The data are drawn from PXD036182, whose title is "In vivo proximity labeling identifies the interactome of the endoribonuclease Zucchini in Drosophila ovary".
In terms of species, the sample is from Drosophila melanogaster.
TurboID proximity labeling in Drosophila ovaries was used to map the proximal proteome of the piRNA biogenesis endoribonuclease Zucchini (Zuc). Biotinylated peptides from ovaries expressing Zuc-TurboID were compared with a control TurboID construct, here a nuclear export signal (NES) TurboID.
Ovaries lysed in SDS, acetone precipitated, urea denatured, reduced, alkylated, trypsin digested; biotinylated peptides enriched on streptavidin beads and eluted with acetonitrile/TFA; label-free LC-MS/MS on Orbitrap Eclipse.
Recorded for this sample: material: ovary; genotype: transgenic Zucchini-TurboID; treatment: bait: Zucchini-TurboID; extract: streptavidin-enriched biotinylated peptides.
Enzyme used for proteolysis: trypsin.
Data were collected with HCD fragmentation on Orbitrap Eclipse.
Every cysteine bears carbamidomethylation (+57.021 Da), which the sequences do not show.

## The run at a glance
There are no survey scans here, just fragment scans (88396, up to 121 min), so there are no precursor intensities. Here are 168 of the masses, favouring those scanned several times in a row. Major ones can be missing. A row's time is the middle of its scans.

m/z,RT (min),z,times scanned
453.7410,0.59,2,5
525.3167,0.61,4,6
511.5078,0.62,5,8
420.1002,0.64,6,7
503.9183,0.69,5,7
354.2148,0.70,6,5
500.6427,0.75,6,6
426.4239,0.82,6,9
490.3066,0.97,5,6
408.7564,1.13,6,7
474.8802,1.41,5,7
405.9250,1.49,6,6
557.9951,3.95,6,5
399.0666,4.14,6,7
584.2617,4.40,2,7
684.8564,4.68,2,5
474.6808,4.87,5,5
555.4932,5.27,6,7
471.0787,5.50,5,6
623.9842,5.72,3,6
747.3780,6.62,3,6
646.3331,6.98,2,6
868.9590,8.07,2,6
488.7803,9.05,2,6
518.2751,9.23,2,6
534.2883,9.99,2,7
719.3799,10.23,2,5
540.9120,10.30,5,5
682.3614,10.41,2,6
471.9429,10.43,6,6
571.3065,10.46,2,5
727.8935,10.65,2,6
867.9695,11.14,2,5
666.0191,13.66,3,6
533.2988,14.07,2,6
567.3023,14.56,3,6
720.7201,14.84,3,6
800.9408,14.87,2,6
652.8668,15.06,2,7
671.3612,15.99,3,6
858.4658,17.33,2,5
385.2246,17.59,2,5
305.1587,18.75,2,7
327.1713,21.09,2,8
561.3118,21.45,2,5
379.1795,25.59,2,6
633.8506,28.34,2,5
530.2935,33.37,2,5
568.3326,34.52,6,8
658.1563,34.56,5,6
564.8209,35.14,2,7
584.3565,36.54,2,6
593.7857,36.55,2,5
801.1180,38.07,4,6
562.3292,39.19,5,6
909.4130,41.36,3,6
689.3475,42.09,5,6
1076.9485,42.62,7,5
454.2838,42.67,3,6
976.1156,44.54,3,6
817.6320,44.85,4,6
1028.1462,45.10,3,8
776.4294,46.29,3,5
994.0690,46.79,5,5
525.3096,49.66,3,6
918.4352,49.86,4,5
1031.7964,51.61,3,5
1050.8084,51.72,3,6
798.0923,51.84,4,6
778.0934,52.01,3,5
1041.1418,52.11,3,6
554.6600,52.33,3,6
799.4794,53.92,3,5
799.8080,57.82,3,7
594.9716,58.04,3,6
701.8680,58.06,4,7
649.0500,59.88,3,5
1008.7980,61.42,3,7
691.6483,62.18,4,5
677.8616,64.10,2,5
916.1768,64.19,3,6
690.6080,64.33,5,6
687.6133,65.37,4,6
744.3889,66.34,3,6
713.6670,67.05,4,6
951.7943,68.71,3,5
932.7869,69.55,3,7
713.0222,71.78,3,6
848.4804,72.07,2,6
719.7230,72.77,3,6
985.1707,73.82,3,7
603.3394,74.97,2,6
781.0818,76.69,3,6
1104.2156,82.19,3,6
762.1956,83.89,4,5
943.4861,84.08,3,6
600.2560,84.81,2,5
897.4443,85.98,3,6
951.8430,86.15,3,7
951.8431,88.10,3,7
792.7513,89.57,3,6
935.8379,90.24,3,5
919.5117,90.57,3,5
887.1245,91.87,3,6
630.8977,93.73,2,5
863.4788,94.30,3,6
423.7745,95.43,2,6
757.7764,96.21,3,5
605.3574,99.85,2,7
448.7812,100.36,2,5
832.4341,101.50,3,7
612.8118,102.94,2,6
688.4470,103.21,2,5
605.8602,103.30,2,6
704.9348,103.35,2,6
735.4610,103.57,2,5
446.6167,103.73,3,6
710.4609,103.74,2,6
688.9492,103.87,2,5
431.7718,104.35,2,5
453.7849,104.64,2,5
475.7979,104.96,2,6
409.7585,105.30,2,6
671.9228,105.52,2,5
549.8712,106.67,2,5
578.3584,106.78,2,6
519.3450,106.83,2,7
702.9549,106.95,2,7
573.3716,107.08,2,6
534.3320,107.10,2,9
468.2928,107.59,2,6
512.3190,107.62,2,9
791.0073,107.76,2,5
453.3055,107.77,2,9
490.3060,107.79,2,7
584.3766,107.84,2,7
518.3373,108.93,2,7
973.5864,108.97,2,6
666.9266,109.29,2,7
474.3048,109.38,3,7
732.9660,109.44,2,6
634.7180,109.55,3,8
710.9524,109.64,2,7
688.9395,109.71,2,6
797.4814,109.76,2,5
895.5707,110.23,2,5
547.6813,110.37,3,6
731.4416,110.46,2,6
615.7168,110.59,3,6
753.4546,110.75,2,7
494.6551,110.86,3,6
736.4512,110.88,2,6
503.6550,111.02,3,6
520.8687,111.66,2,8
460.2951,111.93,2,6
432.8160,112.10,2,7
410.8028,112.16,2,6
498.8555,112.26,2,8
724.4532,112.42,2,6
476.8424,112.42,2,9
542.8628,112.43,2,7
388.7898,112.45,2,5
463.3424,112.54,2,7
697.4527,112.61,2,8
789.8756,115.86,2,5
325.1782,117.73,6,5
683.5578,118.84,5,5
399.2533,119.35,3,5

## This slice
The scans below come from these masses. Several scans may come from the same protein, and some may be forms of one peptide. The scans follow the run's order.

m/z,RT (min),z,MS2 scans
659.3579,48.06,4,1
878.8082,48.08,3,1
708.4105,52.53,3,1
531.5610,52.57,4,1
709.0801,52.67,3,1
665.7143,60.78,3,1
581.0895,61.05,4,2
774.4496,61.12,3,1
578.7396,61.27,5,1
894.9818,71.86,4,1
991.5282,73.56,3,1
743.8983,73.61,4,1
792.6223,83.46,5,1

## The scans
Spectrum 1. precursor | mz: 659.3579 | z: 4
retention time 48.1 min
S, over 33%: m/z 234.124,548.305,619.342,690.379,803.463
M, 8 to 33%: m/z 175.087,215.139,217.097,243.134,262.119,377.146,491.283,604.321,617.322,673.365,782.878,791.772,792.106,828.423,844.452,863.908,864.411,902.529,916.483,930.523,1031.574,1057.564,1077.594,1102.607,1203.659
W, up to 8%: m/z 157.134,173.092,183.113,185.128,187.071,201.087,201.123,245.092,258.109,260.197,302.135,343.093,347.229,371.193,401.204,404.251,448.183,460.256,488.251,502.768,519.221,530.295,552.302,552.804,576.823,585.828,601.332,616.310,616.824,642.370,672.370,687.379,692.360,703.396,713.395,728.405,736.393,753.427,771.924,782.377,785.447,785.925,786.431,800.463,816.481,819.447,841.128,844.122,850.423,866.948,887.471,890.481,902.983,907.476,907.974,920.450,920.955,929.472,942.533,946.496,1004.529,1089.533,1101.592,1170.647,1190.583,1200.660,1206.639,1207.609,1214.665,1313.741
Matched peaks:
y2: 260.197
y3: 347.229
y4: 404.251
y5: 491.283
y6: 548.305
y7: 619.342
y8: 690.379
y9: 803.463
y10: 902.529
y11: 1031.574
y12: 1102.607
y13: 1203.659
y23+++: 753.427
y24+++: 791.772
b2: 262.119
b3: 377.146
b4: 448.183
b5: 519.221
b8: 887.471
b10: 1089.533
b11: 1190.583
b16++: 866.948
b17++: 916.483
y6-H2O: 530.295
y7-H2O: 601.332
y8-H2O: 672.370
y9-H2O: 785.447
y9-NH3: 786.431
b2-NH3: 245.092
b17-H2O++: 907.476
b17-NH3++: 907.974
a2: 234.124
int(AI-CO): 157.134
int(TA): 173.092
int(SL-H2O): 183.113
int(AI): 185.128
int(DA): 187.071
int(AE): 201.087
int(SL): 201.123
int(IT): 215.139
int(DAA): 258.109
int(TAE): 302.135
int(DAAI): 371.193
int(TAEV): 401.204
y24+++ isotope: 792.106
Potential peptides:
1) NFDAAIVRSDTKITAEVLAAGSGSLK (secure, 99%)
Protein: GH03305p (Phgdh, Q9VKI8)

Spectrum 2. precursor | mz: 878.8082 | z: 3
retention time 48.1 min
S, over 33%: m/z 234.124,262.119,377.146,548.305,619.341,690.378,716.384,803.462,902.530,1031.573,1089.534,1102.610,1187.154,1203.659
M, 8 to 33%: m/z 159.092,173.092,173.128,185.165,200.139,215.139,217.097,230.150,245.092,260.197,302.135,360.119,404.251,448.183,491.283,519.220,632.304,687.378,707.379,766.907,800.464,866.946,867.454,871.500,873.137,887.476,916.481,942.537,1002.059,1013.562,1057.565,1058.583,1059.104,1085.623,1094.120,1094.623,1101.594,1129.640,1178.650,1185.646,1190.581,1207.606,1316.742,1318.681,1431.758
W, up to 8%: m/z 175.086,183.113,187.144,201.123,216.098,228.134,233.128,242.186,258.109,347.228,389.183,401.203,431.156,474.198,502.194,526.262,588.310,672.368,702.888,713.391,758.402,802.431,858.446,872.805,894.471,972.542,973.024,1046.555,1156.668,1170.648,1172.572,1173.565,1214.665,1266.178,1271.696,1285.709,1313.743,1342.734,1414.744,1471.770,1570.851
The same neutral mass as scan 1, in a different charge state and at about the same time. Shared peaks include scan 1's y6, y7, y8, y9, y10, y11, y12 and y13.
Matched peaks:
y2: 260.197
y3: 347.228
y4: 404.251
y5: 491.283
y6: 548.305
y7: 619.341
y8: 690.378
y9: 803.462
y10: 902.530
y11: 1031.573
y12: 1102.610
y13: 1203.659
y14: 1316.742
y20++: 1002.059
y22++: 1094.120
y23++: 1129.640
y24++: 1187.154
b2: 262.119
b3: 377.146
b4: 448.183
b5: 519.220
b6: 632.304
b8: 887.476
b10: 1089.534
b11: 1190.581
b12: 1318.681
b13: 1431.758
b13++: 716.384
b14++: 766.907
b15++: 802.431
b16++: 866.946
b17++: 916.481
b18++: 973.024
y2-H2O: 242.186
y8-H2O: 672.368
y11-H2O: 1013.562
y13-H2O: 1185.646
y24-NH3++: 1178.650
b2-NH3: 245.092
b3-NH3: 360.119
b4-NH3: 431.156
b5-NH3: 502.194
b11-H2O: 1172.572
b11-NH3: 1173.565
b13-NH3: 1414.744
b13-H2O++: 707.379
b14-NH3++: 758.402
a2: 234.124
precursor-H2O+++: 872.805
precursor-NH3+++: 873.137
int(TA): 173.092
int(SL-CO): 173.128
int(SL-H2O): 183.113
int(IT-CO): 187.144
int(SL): 201.123
int(IT): 215.139
int(AGS): 216.098
int(TK): 230.150
int(DAA): 258.109
int(TAE): 302.135
int(TAEV): 401.203
b16++ isotope: 867.454
y22++ isotope: 1094.623
Potential peptides:
1) NFDAAIVRSDTKITAEVLAAGSGSLK (secure, 99%)
Protein: GH03305p (Phgdh, Q9VKI8)

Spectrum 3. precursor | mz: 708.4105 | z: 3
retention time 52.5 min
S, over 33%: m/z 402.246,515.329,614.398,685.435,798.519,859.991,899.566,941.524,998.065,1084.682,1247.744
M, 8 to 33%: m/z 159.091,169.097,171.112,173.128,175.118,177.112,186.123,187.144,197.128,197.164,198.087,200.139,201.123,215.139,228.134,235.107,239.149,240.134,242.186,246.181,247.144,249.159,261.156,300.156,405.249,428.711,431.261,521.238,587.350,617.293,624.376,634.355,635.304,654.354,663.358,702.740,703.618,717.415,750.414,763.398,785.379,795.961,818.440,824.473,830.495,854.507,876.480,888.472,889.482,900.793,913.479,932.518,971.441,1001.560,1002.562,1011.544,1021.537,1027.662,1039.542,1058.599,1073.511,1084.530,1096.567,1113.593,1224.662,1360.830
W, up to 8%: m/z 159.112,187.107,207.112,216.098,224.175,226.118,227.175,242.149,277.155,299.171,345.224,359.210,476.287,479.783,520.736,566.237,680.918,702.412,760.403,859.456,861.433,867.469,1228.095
Matched peaks:
y1: 175.118
y3: 345.224
y4: 402.246
y5: 515.329
y6: 614.398
y7: 685.435
y8: 798.519
y9: 899.566
y10: 1027.662
y11: 1084.682
y12: 1247.744
y12++: 624.376
y13: 1360.830
y13++: 680.918
y15++: 795.961
y16++: 824.473
y17++: 859.991
y18++: 941.524
y19++: 998.065
b2: 242.186
b3: 405.249
b4: 476.287
b6: 634.355
b7: 763.398
b8: 876.480
b9: 1039.542
b10: 1096.567
b11: 1224.662
b12++: 663.358
y18-H2O++: 932.518
b2-H2O: 224.175
b8-NH3: 859.456
b9-H2O: 1021.537
b12-H2O++: 654.354
a9: 1011.544
precursor-H2O+++: 702.412
precursor-NH3+++: 702.740
int(AV): 171.112
int(GK): 186.123
int(TL-CO): 187.144
int(TL-H2O): 197.128
int(YA-CO): 207.112
int(TL): 215.139
int(GLG): 228.134
int(YA): 235.107
int(LY-CO): 249.159
int(LY): 277.155
Potential peptides:
1) KLYAGTELYGKTLAVLGLGR (secure, 99%)
Protein: GH03305p (Phgdh, Q9VKI8)

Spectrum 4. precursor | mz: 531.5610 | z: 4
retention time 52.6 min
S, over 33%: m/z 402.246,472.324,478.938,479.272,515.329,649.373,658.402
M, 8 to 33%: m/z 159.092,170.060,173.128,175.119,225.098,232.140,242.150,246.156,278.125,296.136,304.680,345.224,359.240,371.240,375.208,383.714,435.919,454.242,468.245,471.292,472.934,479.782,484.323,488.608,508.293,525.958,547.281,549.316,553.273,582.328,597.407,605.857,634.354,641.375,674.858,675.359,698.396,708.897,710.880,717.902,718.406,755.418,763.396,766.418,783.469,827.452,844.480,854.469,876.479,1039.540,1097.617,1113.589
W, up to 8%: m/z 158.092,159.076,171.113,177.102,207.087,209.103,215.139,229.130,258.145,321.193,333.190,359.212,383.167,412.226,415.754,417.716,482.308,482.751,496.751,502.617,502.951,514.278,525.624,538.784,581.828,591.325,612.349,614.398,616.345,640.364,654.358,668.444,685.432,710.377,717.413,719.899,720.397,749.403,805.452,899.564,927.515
The same neutral mass as scan 3, at another charge and at about the same time. Shared peaks include that scan's b9, y1, y3, y4, y5, y6, y7 and y9.
Matched peaks:
y1: 175.119
y2: 232.140
y3: 345.224
y4: 402.246
y5: 515.329
y6: 614.398
y7: 685.432
y9: 899.564
b6: 634.354
b7: 763.396
b8: 876.479
b9: 1039.540
b13++: 719.899
b14++: 755.418
y1-NH3: 158.092
b6-H2O: 616.345
b12-H2O++: 654.358
b13++ isotope: 720.397
Potential peptides:
1) KLYAGTELYGKTLAVLGLGR (secure, 99%)
Protein: GH03305p (Phgdh, Q9VKI8)

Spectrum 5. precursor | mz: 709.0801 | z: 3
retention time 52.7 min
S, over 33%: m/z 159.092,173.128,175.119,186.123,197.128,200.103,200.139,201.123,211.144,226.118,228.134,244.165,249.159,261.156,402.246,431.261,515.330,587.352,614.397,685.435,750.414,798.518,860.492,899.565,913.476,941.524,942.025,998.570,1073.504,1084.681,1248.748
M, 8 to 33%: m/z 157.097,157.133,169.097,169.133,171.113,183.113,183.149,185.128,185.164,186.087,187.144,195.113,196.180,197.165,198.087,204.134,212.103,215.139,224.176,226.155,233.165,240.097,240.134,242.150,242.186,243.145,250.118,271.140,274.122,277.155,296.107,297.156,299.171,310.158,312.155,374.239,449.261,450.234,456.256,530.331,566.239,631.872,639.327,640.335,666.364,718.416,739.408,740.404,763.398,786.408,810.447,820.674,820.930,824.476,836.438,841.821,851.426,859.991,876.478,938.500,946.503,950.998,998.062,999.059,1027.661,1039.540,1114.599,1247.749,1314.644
Matched peaks:
y1: 175.119
y4: 402.246
y5: 515.330
y6: 614.397
y7: 685.435
y8: 798.518
y9: 899.565
y10: 1027.661
y11: 1084.681
y12: 1247.749
y16++: 824.476
y17++: 859.991
y18++: 941.524
y19++: 998.062
b2: 242.186
b7: 763.398
b8: 876.478
b9: 1039.540
b2-H2O: 224.176
int(GLG): 228.134
int(YGKT): 450.234
y17++ isotope: 860.492
y18++ isotope: 942.025
y19++ isotope: 998.570
y12 isotope: 1248.748
Potential peptides:
1) KLYAGTELYGKTLAVLGLGR as its M+2 isotope (secure, 99%)
Protein: GH03305p (Phgdh, Q9VKI8)

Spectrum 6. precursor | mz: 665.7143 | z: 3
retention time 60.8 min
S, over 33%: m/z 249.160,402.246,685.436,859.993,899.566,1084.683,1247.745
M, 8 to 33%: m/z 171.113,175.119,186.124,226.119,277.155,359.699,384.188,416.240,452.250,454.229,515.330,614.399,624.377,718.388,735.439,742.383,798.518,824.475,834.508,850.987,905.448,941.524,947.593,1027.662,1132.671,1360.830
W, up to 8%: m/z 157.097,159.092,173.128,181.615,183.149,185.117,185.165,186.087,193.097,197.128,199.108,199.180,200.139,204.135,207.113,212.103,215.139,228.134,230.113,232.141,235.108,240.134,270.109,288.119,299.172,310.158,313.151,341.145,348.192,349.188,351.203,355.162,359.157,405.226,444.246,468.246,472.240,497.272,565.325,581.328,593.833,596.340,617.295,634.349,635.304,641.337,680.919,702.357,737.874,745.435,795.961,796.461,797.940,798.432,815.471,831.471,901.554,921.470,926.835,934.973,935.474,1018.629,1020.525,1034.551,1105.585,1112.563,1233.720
Compared with scan 3, this peptide measures about 128.09 Da lighter. Recurring here: scan 3's y12, y12++, y13, y13++, y15++, y16++, y17++ and y18++. Shifted by that mass: that scan's b3 to 277.155 (b2 here), b4 to 348.192 (b3 here), b7 to 635.304 (b6 here).
Matched peaks:
y1: 175.119
y2: 232.141
y4: 402.246
y5: 515.330
y6: 614.399
y7: 685.436
y8: 798.518
y9: 899.566
y10: 1027.662
y11: 1084.683
y12: 1247.745
y12++: 624.377
y13: 1360.830
y13++: 680.919
y14++: 745.435
y15++: 795.961
y16++: 824.475
y17++: 859.993
y18++: 941.524
b2: 277.155
b3: 348.192
b6: 635.304
y16-H2O++: 815.471
y17-H2O++: 850.987
b6-H2O: 617.295
a2: 249.160
int(AV): 171.113
int(GK): 186.124
int(TL-H2O): 197.128
int(YA-CO): 207.113
int(AGT-H2O): 212.103
int(TL): 215.139
int(GLG): 228.134
int(AGT): 230.113
int(YA): 235.108
int(GTE-H2O): 270.109
int(GTE): 288.119
int(YGK): 349.188
int(AGTE): 359.157
y15++ isotope: 796.461
Potential peptides:
1) LYAGTELYGKTLAVLGLGR (secure, 99%)
Protein: GH03305p (Phgdh, Q9VKI8)

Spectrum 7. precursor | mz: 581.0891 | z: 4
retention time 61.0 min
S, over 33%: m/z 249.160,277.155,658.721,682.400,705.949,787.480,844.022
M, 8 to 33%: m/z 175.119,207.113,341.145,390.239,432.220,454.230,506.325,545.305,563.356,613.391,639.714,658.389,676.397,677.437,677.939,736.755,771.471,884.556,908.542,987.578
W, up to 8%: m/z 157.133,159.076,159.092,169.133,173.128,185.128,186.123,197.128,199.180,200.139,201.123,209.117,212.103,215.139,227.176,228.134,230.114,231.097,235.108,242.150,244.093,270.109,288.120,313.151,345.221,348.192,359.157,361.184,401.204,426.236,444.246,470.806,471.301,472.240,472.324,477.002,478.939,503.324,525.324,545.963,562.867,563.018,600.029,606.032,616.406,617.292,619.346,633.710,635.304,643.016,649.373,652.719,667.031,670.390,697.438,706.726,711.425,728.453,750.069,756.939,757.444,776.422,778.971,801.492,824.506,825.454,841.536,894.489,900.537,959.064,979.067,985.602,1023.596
Compared with scan 6, this peptide measures about 326.21 Da heavier. Shared peaks include that scan's b2, b3, b6 and y1. Moved by the same mass, divided by the ion's charge: that scan's y4 to 728.453 (y7 here), y5 to 841.536 (y8 here), y12++ to 787.480 (y15++ here), y13++ to 844.022 (y16++ here), y14++ to 908.542 (y17++ here).
Matched peaks:
y1: 175.119
y3: 345.221
y7: 728.453
y8: 841.536
y9++: 470.806
y10++: 506.325
y11++: 562.867
y12++: 613.391
y13++: 677.437
y14++: 705.949
y15++: 787.480
y15+++: 525.324
y16++: 844.022
y16+++: 563.018
y17++: 908.542
y17+++: 606.032
y18++: 959.064
y18+++: 639.714
y19++: 987.578
y19+++: 658.721
y20+++: 682.400
y21+++: 736.755
b2: 277.155
b3: 348.192
b6: 635.304
y7-NH3: 711.425
y8-NH3: 824.506
y14-NH3++: 697.438
y15-NH3++: 778.971
y19-NH3++: 979.067
b6-H2O: 617.292
a2: 249.160
int(LA-CO): 157.133
int(GT): 159.076
int(LA): 185.128
int(GK): 186.123
int(TL-H2O): 197.128
int(YA-CO): 207.113
int(AGT-H2O): 212.103
int(TL): 215.139
int(GLG): 228.134
int(AGT): 230.114
int(TE): 231.097
int(YA): 235.108
int(GTE-H2O): 270.109
int(GTE): 288.120
int(AGTE): 359.157
int(GTEL): 401.204
y16+++ isotope: 563.356
y13++ isotope: 677.939
Potential peptides:
1) LYAGTELYGKTLAVLGLGRIGR (secure, 99%)
Protein: GH03305p (Phgdh, Q9VKI8)

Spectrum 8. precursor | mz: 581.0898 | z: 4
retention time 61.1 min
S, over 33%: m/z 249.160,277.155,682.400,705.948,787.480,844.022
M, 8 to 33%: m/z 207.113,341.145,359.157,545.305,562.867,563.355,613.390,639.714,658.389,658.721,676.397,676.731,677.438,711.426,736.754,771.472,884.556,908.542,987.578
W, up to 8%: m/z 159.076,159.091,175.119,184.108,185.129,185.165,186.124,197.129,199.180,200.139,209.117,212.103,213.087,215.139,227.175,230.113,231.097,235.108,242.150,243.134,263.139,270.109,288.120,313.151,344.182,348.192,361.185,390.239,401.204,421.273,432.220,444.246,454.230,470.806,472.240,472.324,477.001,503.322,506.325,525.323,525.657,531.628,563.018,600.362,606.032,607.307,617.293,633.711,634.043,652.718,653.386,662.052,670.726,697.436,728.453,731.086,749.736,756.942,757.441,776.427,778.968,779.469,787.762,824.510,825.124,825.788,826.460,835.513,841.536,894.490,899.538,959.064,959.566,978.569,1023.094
Same precursor as scan 7 and at about the same time. Shared peaks include that scan's y17++, y17+++, y18++, y18+++, y19++, y19+++, y20+++ and y21+++.
Matched peaks:
y1: 175.119
y7: 728.453
y8: 841.536
y8++: 421.273
y9++: 470.806
y10++: 506.325
y11++: 562.867
y12++: 613.390
y13++: 677.438
y14++: 705.948
y15++: 787.480
y15+++: 525.323
y16++: 844.022
y16+++: 563.018
y17++: 908.542
y17+++: 606.032
y18++: 959.064
y18+++: 639.714
y19++: 987.578
y19+++: 658.721
y20++: 1023.094
y20+++: 682.400
y21+++: 736.754
b2: 277.155
b3: 348.192
y7-NH3: 711.426
y8-NH3: 824.510
y14-NH3++: 697.436
y15-NH3++: 778.968
y16-NH3++: 835.513
y17-H2O++: 899.538
y19-H2O++: 978.569
b6-H2O: 617.293
a2: 249.160
int(GT): 159.076
int(LA): 185.129
int(GK): 186.124
int(TL-H2O): 197.129
int(YA-CO): 207.113
int(AGT-H2O): 212.103
int(TE-H2O): 213.087
int(TL): 215.139
int(AGT): 230.113
int(TE): 231.097
int(YA): 235.108
int(EL): 243.134
int(GTE-H2O): 270.109
int(GTE): 288.120
int(TEL): 344.182
int(AGTE): 359.157
int(GTEL): 401.204
y15+++ isotope: 525.657
y16+++ isotope: 563.355
y15-NH3++ isotope: 779.469
y18++ isotope: 959.566
Potential peptides:
1) LYAGTELYGKTLAVLGLGRIGR (secure, 99%)
Protein: GH03305p (Phgdh, Q9VKI8)

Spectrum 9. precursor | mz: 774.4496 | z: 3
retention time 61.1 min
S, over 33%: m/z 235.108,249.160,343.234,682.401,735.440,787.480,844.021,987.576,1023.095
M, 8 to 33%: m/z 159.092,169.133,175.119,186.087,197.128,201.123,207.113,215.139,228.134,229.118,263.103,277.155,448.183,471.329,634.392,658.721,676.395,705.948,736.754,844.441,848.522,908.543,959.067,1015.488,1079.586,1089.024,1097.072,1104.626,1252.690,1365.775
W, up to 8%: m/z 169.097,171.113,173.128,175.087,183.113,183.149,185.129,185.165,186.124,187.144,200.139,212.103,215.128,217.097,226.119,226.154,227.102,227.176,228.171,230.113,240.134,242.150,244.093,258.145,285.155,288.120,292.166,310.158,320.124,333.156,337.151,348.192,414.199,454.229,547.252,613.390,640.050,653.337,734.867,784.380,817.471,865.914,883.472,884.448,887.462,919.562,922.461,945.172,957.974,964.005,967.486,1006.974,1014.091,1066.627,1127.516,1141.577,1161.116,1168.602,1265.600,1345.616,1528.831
Same neutral mass as scan 7, at another charge and at about the same time. Recurring here: scan 7's y15++, y16++, y17++, y18++, y19++, y19+++, y20+++ and y21+++.
Matched peaks:
y1: 175.119
y12++: 613.390
y14++: 705.948
y15++: 787.480
y16++: 844.021
y17++: 908.543
y18++: 959.067
y19++: 987.576
y19+++: 658.721
y20++: 1023.095
y20+++: 682.401
y21++: 1104.626
y21+++: 736.754
b2: 277.155
b3: 348.192
y20-H2O++: 1014.091
a2: 249.160
int(AGT-H2O): 212.103
int(GLG): 228.134
int(AGT): 230.113
int(GTE): 288.120
Potential peptides:
1) LYAGTELYGKTLAVLGLGRIGR (probable, 90%)
Protein: GH03305p (Phgdh, Q9VKI8)
Another precursor seems to contribute: DFGQVEVKPEMIGHYLGEFALTYKPVK (4+, m/z 774.65): b2 263.103, b3 320.124, y3 343.234, b4 448.183, y4 471.329, b5 547.252, y5 634.392, y6 735.440, y7 848.522, y8 919.562, y9 1066.627, y11 1252.690, y12 1365.775, y13 1528.831

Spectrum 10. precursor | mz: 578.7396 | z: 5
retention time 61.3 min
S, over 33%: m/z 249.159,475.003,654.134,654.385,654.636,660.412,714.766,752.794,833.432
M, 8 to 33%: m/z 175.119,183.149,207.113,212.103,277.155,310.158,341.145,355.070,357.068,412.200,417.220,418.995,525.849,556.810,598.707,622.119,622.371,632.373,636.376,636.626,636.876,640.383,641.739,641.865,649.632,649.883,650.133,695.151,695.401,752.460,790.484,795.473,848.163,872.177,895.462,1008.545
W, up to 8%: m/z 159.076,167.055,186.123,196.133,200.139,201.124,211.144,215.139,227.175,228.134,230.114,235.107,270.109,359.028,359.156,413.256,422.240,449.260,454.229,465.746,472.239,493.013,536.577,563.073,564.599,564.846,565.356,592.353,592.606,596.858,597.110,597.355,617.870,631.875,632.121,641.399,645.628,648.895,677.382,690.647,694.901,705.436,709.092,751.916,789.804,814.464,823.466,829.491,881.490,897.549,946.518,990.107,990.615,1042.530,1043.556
Against scan 8, this peptide measures about 568.33 Da heavier. Shared peaks include scan 8's b2 and y1. Moved by the same mass, divided by the ion's charge: that scan's y8++ to 705.436 (y13++ here), y10++ to 790.484 (y15++ here), y12++ to 897.549 (y17++ here), y14++ to 990.107 (y19++ here), y15+++ to 714.766 (y20+++ here).
Matched peaks:
y1: 175.119
y12++: 648.895
y13++: 705.436
y15++: 790.484
y17++: 897.549
y17+++: 598.707
y18+++: 641.399
y19++: 990.107
y19+++: 660.412
y20+++: 714.766
y21+++: 752.460
y22+++: 795.473
y24+++: 848.163
b2: 277.155
y12-NH3++: 640.383
a2: 249.159
int(AGT-H2O): 212.103
int(GLG): 228.134
int(AGT): 230.114
int(AGTE): 359.156
y18+++ isotope: 641.739
y21+++ isotope: 752.794
y19++ isotope: 990.615
Potential peptides:
1) LYAGTELYGKTLAVLGLGRIGREVAIR (probable, 90%)
Protein: GH03305p (Phgdh, Q9VKI8)

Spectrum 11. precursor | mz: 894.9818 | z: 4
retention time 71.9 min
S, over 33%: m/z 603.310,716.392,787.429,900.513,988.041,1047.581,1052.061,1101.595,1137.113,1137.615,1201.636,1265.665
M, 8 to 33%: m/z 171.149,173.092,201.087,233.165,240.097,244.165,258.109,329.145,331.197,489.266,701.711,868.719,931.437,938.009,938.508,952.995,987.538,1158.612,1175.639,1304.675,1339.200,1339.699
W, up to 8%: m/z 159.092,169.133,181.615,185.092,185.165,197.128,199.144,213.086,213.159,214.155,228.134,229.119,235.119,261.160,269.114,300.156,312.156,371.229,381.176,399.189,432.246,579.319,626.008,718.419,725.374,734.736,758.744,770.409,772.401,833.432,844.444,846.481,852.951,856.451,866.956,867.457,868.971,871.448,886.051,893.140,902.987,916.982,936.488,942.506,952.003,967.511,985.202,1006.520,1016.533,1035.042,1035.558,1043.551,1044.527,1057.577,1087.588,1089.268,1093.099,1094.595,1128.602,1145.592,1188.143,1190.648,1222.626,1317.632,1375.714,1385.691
Matched peaks:
y2: 244.165
y3: 331.197
y4: 432.246
y5: 489.266
y6: 603.310
y7: 716.392
y8: 787.429
y9: 900.513
y10: 1047.581
y11: 1175.639
y12: 1304.675
y13: 1375.714
b2: 199.144
b4: 371.229
b7: 718.419
b9: 846.481
b15++: 725.374
b17++: 852.951
b19++: 938.009
b20++: 987.538
b21++: 1052.061
b21+++: 701.711
b22++: 1101.595
b22+++: 734.736
b23++: 1137.113
b24++: 1201.636
b25++: 1265.665
b26++: 1339.200
b26+++: 893.140
y8-NH3: 770.409
y11-NH3: 1158.612
y11-H2O++: 579.319
b17-NH3++: 844.444
b21-NH3++: 1043.551
a2: 171.149
int(AT): 173.092
int(SP): 185.092
int(EA): 201.087
int(QV): 228.134
int(VE): 229.119
int(FI-CO): 233.165
int(PH): 235.119
int(EQ-H2O): 240.097
int(EQ): 258.109
int(FI): 261.160
int(AVE): 300.156
int(EAQ): 329.145
b19++ isotope: 938.508
b20++ isotope: 988.041
b23++ isotope: 1137.615
b26++ isotope: 1339.699
Potential peptides:
1) VVATPHLGASTSEAQVRVAVEVAEQFIALNGTSPK (secure, 99%)
Protein: GH03305p (Phgdh, Q9VKI8)

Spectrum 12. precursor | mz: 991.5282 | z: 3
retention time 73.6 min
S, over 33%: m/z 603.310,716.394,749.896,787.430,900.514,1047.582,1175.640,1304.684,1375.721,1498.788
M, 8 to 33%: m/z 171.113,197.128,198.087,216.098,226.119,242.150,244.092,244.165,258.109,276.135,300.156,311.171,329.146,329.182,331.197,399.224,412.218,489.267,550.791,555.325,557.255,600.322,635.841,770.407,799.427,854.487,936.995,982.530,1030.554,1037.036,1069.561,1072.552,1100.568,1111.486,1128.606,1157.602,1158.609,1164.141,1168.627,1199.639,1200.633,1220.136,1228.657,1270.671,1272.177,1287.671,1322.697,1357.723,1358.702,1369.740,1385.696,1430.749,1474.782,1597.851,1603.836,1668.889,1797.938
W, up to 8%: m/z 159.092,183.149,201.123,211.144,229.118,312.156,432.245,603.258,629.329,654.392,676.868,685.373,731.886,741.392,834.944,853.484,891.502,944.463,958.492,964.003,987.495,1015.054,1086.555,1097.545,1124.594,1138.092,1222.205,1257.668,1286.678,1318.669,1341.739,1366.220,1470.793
Relative to scan 11, the neutral mass is about 604.34 Da lighter. Recurring here: that scan's y6, y7, y8, y9, y10, y11, y12 and y13. Moved by the same mass, divided by the ion's charge: that scan's b9 to 242.150 (b3 here), b17++ to 550.791 (b11++ here), b19++ to 635.841 (b13++ here), b20++ to 685.373 (b14++ here), b21++ to 749.896 (b15++ here).
Matched peaks:
y2: 244.165
y3: 331.197
y4: 432.245
y5: 489.267
y6: 603.310
y7: 716.394
y8: 787.430
y9: 900.514
y10: 1047.582
y11: 1175.640
y12: 1304.684
y13: 1375.721
y14: 1474.782
y15: 1603.836
y19++: 1015.054
y22++: 1164.141
y23++: 1228.657
y24++: 1272.177
y25++: 1322.697
y26++: 1366.220
b2: 171.113
b3: 242.150
b4: 329.182
b10: 944.463
b11: 1100.568
b11++: 550.791
b12: 1199.639
b12++: 600.322
b13: 1270.671
b13++: 635.841
b14: 1369.740
b14++: 685.373
b15: 1498.788
b15++: 749.896
b16: 1597.851
b16++: 799.427
b17: 1668.889
b17++: 834.944
b18: 1797.938
b20++: 1037.036
y8-NH3: 770.407
y10-NH3: 1030.554
y11-NH3: 1158.609
y12-H2O: 1286.678
y13-NH3: 1358.702
y23-NH3++: 1220.136
b4-H2O: 311.171
b5-H2O: 412.218
b14-NH3++: 676.868
a14: 1341.739
a15: 1470.793
int(GAS-H2O): 198.087
int(VE-CO): 201.123
int(GAS): 216.098
int(VE): 229.118
int(EQ): 258.109
int(QF): 276.135
int(AVE): 300.156
int(EAQ): 329.146
int(VAVE): 399.224
b12 isotope: 1200.633
y12-H2O isotope: 1287.671
Potential peptides:
1) LGASTSEAQVRVAVEVAEQFIALNGTSPK (secure, 99%)
Protein: GH03305p (Phgdh, Q9VKI8)

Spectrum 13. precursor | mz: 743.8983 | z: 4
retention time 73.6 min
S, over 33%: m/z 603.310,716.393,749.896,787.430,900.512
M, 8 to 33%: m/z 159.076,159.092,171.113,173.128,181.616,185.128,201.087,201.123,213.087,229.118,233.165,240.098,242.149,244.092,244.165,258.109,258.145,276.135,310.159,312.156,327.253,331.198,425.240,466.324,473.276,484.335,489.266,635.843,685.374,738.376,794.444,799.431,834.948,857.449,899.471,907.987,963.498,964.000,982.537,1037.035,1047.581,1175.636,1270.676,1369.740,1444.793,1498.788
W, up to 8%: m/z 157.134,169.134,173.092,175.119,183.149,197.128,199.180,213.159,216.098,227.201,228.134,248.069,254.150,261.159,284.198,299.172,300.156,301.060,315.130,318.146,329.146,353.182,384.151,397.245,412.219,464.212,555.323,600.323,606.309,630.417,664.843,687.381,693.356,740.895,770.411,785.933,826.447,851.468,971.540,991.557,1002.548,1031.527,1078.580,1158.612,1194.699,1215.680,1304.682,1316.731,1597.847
The same neutral mass as scan 12, in a different charge state and at about the same time. Shared peaks include that scan's y5, y6, y7, y8, y9, y10, y11 and y12.
Matched peaks:
y2: 244.165
y3: 331.198
y5: 489.266
y6: 603.310
y7: 716.393
y8: 787.430
y9: 900.512
y10: 1047.581
y11: 1175.636
y12: 1304.682
b2: 171.113
b3: 242.149
b12++: 600.323
b13: 1270.676
b13++: 635.843
b14: 1369.740
b14++: 685.374
b15: 1498.788
b15++: 749.896
b16: 1597.847
b16++: 799.431
b17++: 834.948
b18++: 899.471
b19++: 963.498
b20++: 1037.035
y11-NH3: 1158.612
b5-H2O: 412.219
b15-H2O++: 740.895
int(IA-CO): 157.134
int(AS): 159.076
int(EA-CO): 173.092
int(IA): 185.128
int(EA): 201.087
int(VE-CO): 201.123
int(GAS): 216.098
int(QV): 228.134
int(VE): 229.118
int(FI-CO): 233.165
int(EQ-H2O): 240.098
int(EQ): 258.109
int(FI): 261.159
int(QF): 276.135
int(AQV): 299.172
int(AVE): 300.156
int(EAQ): 329.146
b19++ isotope: 964.000
Potential peptides:
1) LGASTSEAQVRVAVEVAEQFIALNGTSPK (secure, 99%)
Protein: GH03305p (Phgdh, Q9VKI8)

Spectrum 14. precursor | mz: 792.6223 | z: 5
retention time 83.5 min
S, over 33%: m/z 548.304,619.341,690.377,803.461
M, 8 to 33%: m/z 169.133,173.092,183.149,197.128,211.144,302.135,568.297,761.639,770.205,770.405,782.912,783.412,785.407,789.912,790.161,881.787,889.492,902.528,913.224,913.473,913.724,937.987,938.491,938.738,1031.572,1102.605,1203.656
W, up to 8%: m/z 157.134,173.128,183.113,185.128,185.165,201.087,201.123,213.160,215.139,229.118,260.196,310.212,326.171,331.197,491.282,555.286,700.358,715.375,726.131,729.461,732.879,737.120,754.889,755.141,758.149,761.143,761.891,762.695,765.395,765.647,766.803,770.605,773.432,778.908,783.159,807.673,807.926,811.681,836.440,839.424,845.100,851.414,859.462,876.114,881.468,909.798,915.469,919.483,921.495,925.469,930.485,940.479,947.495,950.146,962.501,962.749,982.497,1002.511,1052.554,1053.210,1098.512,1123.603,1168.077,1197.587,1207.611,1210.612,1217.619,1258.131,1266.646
Relative to scan 2, the neutral mass is about 1324.67 Da heavier. Shared peaks include scan 2's y6, y7, y8, y9, y10, y11, y12 and y13.
Matched peaks:
y2: 260.196
y5: 491.282
y6: 548.304
y7: 619.341
y8: 690.377
y9: 803.461
y10: 902.528
y11: 1031.572
y12: 1102.605
y13: 1203.656
b2: 211.144
b3: 310.212
b5: 568.297
b9: 1098.512
b10: 1197.587
b14++: 851.414
b21++: 1207.611
b22++: 1258.131
b23+++: 881.787
b24+++: 919.483
a2: 183.149
int(AI-CO): 157.134
int(PV-CO): 169.133
int(TA): 173.092
int(SL-CO): 173.128
int(SL-H2O): 183.113
int(AI): 185.128
int(IV-CO): 185.165
int(PV): 197.128
int(AE): 201.087
int(SL): 201.123
int(IV): 213.160
int(IT): 215.139
int(VE): 229.118
int(TAE): 302.135
int(PVE): 326.171
Potential peptides:
1) LPVEELCQEVKNFDAAIVRSDTKITAEVLAAGSGSLK (secure, 99%)
Protein: GH03305p (Phgdh, Q9VKI8)

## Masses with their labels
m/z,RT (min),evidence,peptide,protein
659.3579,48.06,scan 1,NFDAAIVRSDTKITAEVLAAGSGSLK,Phgdh
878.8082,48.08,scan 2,NFDAAIVRSDTKITAEVLAAGSGSLK,Phgdh
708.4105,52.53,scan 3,KLYAGTELYGKTLAVLGLGR,Phgdh
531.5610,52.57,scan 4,KLYAGTELYGKTLAVLGLGR,Phgdh
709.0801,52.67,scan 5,KLYAGTELYGKTLAVLGLGR as its M+2 isotope,Phgdh
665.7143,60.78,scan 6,LYAGTELYGKTLAVLGLGR,Phgdh
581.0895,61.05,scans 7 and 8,LYAGTELYGKTLAVLGLGRIGR,Phgdh
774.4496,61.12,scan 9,LYAGTELYGKTLAVLGLGRIGR,Phgdh
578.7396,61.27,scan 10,LYAGTELYGKTLAVLGLGRIGREVAIR,Phgdh
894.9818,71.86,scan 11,VVATPHLGASTSEAQVRVAVEVAEQFIALNGTSPK,Phgdh
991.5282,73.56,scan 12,LGASTSEAQVRVAVEVAEQFIALNGTSPK,Phgdh
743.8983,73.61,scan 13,LGASTSEAQVRVAVEVAEQFIALNGTSPK,Phgdh
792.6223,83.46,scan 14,LPVEELCQEVKNFDAAIVRSDTKITAEVLAAGSGSLK,Phgdh

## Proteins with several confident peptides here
- Scans 1, 2, 3, 4, 5, 6, 7, 8, 9, 10, 11, 12, 13 and 14: 8 peptides of GH03305p (Phgdh, Q9VKI8). These scans cover residues 35-71, 136-163 and 281-315 of its 332 residues.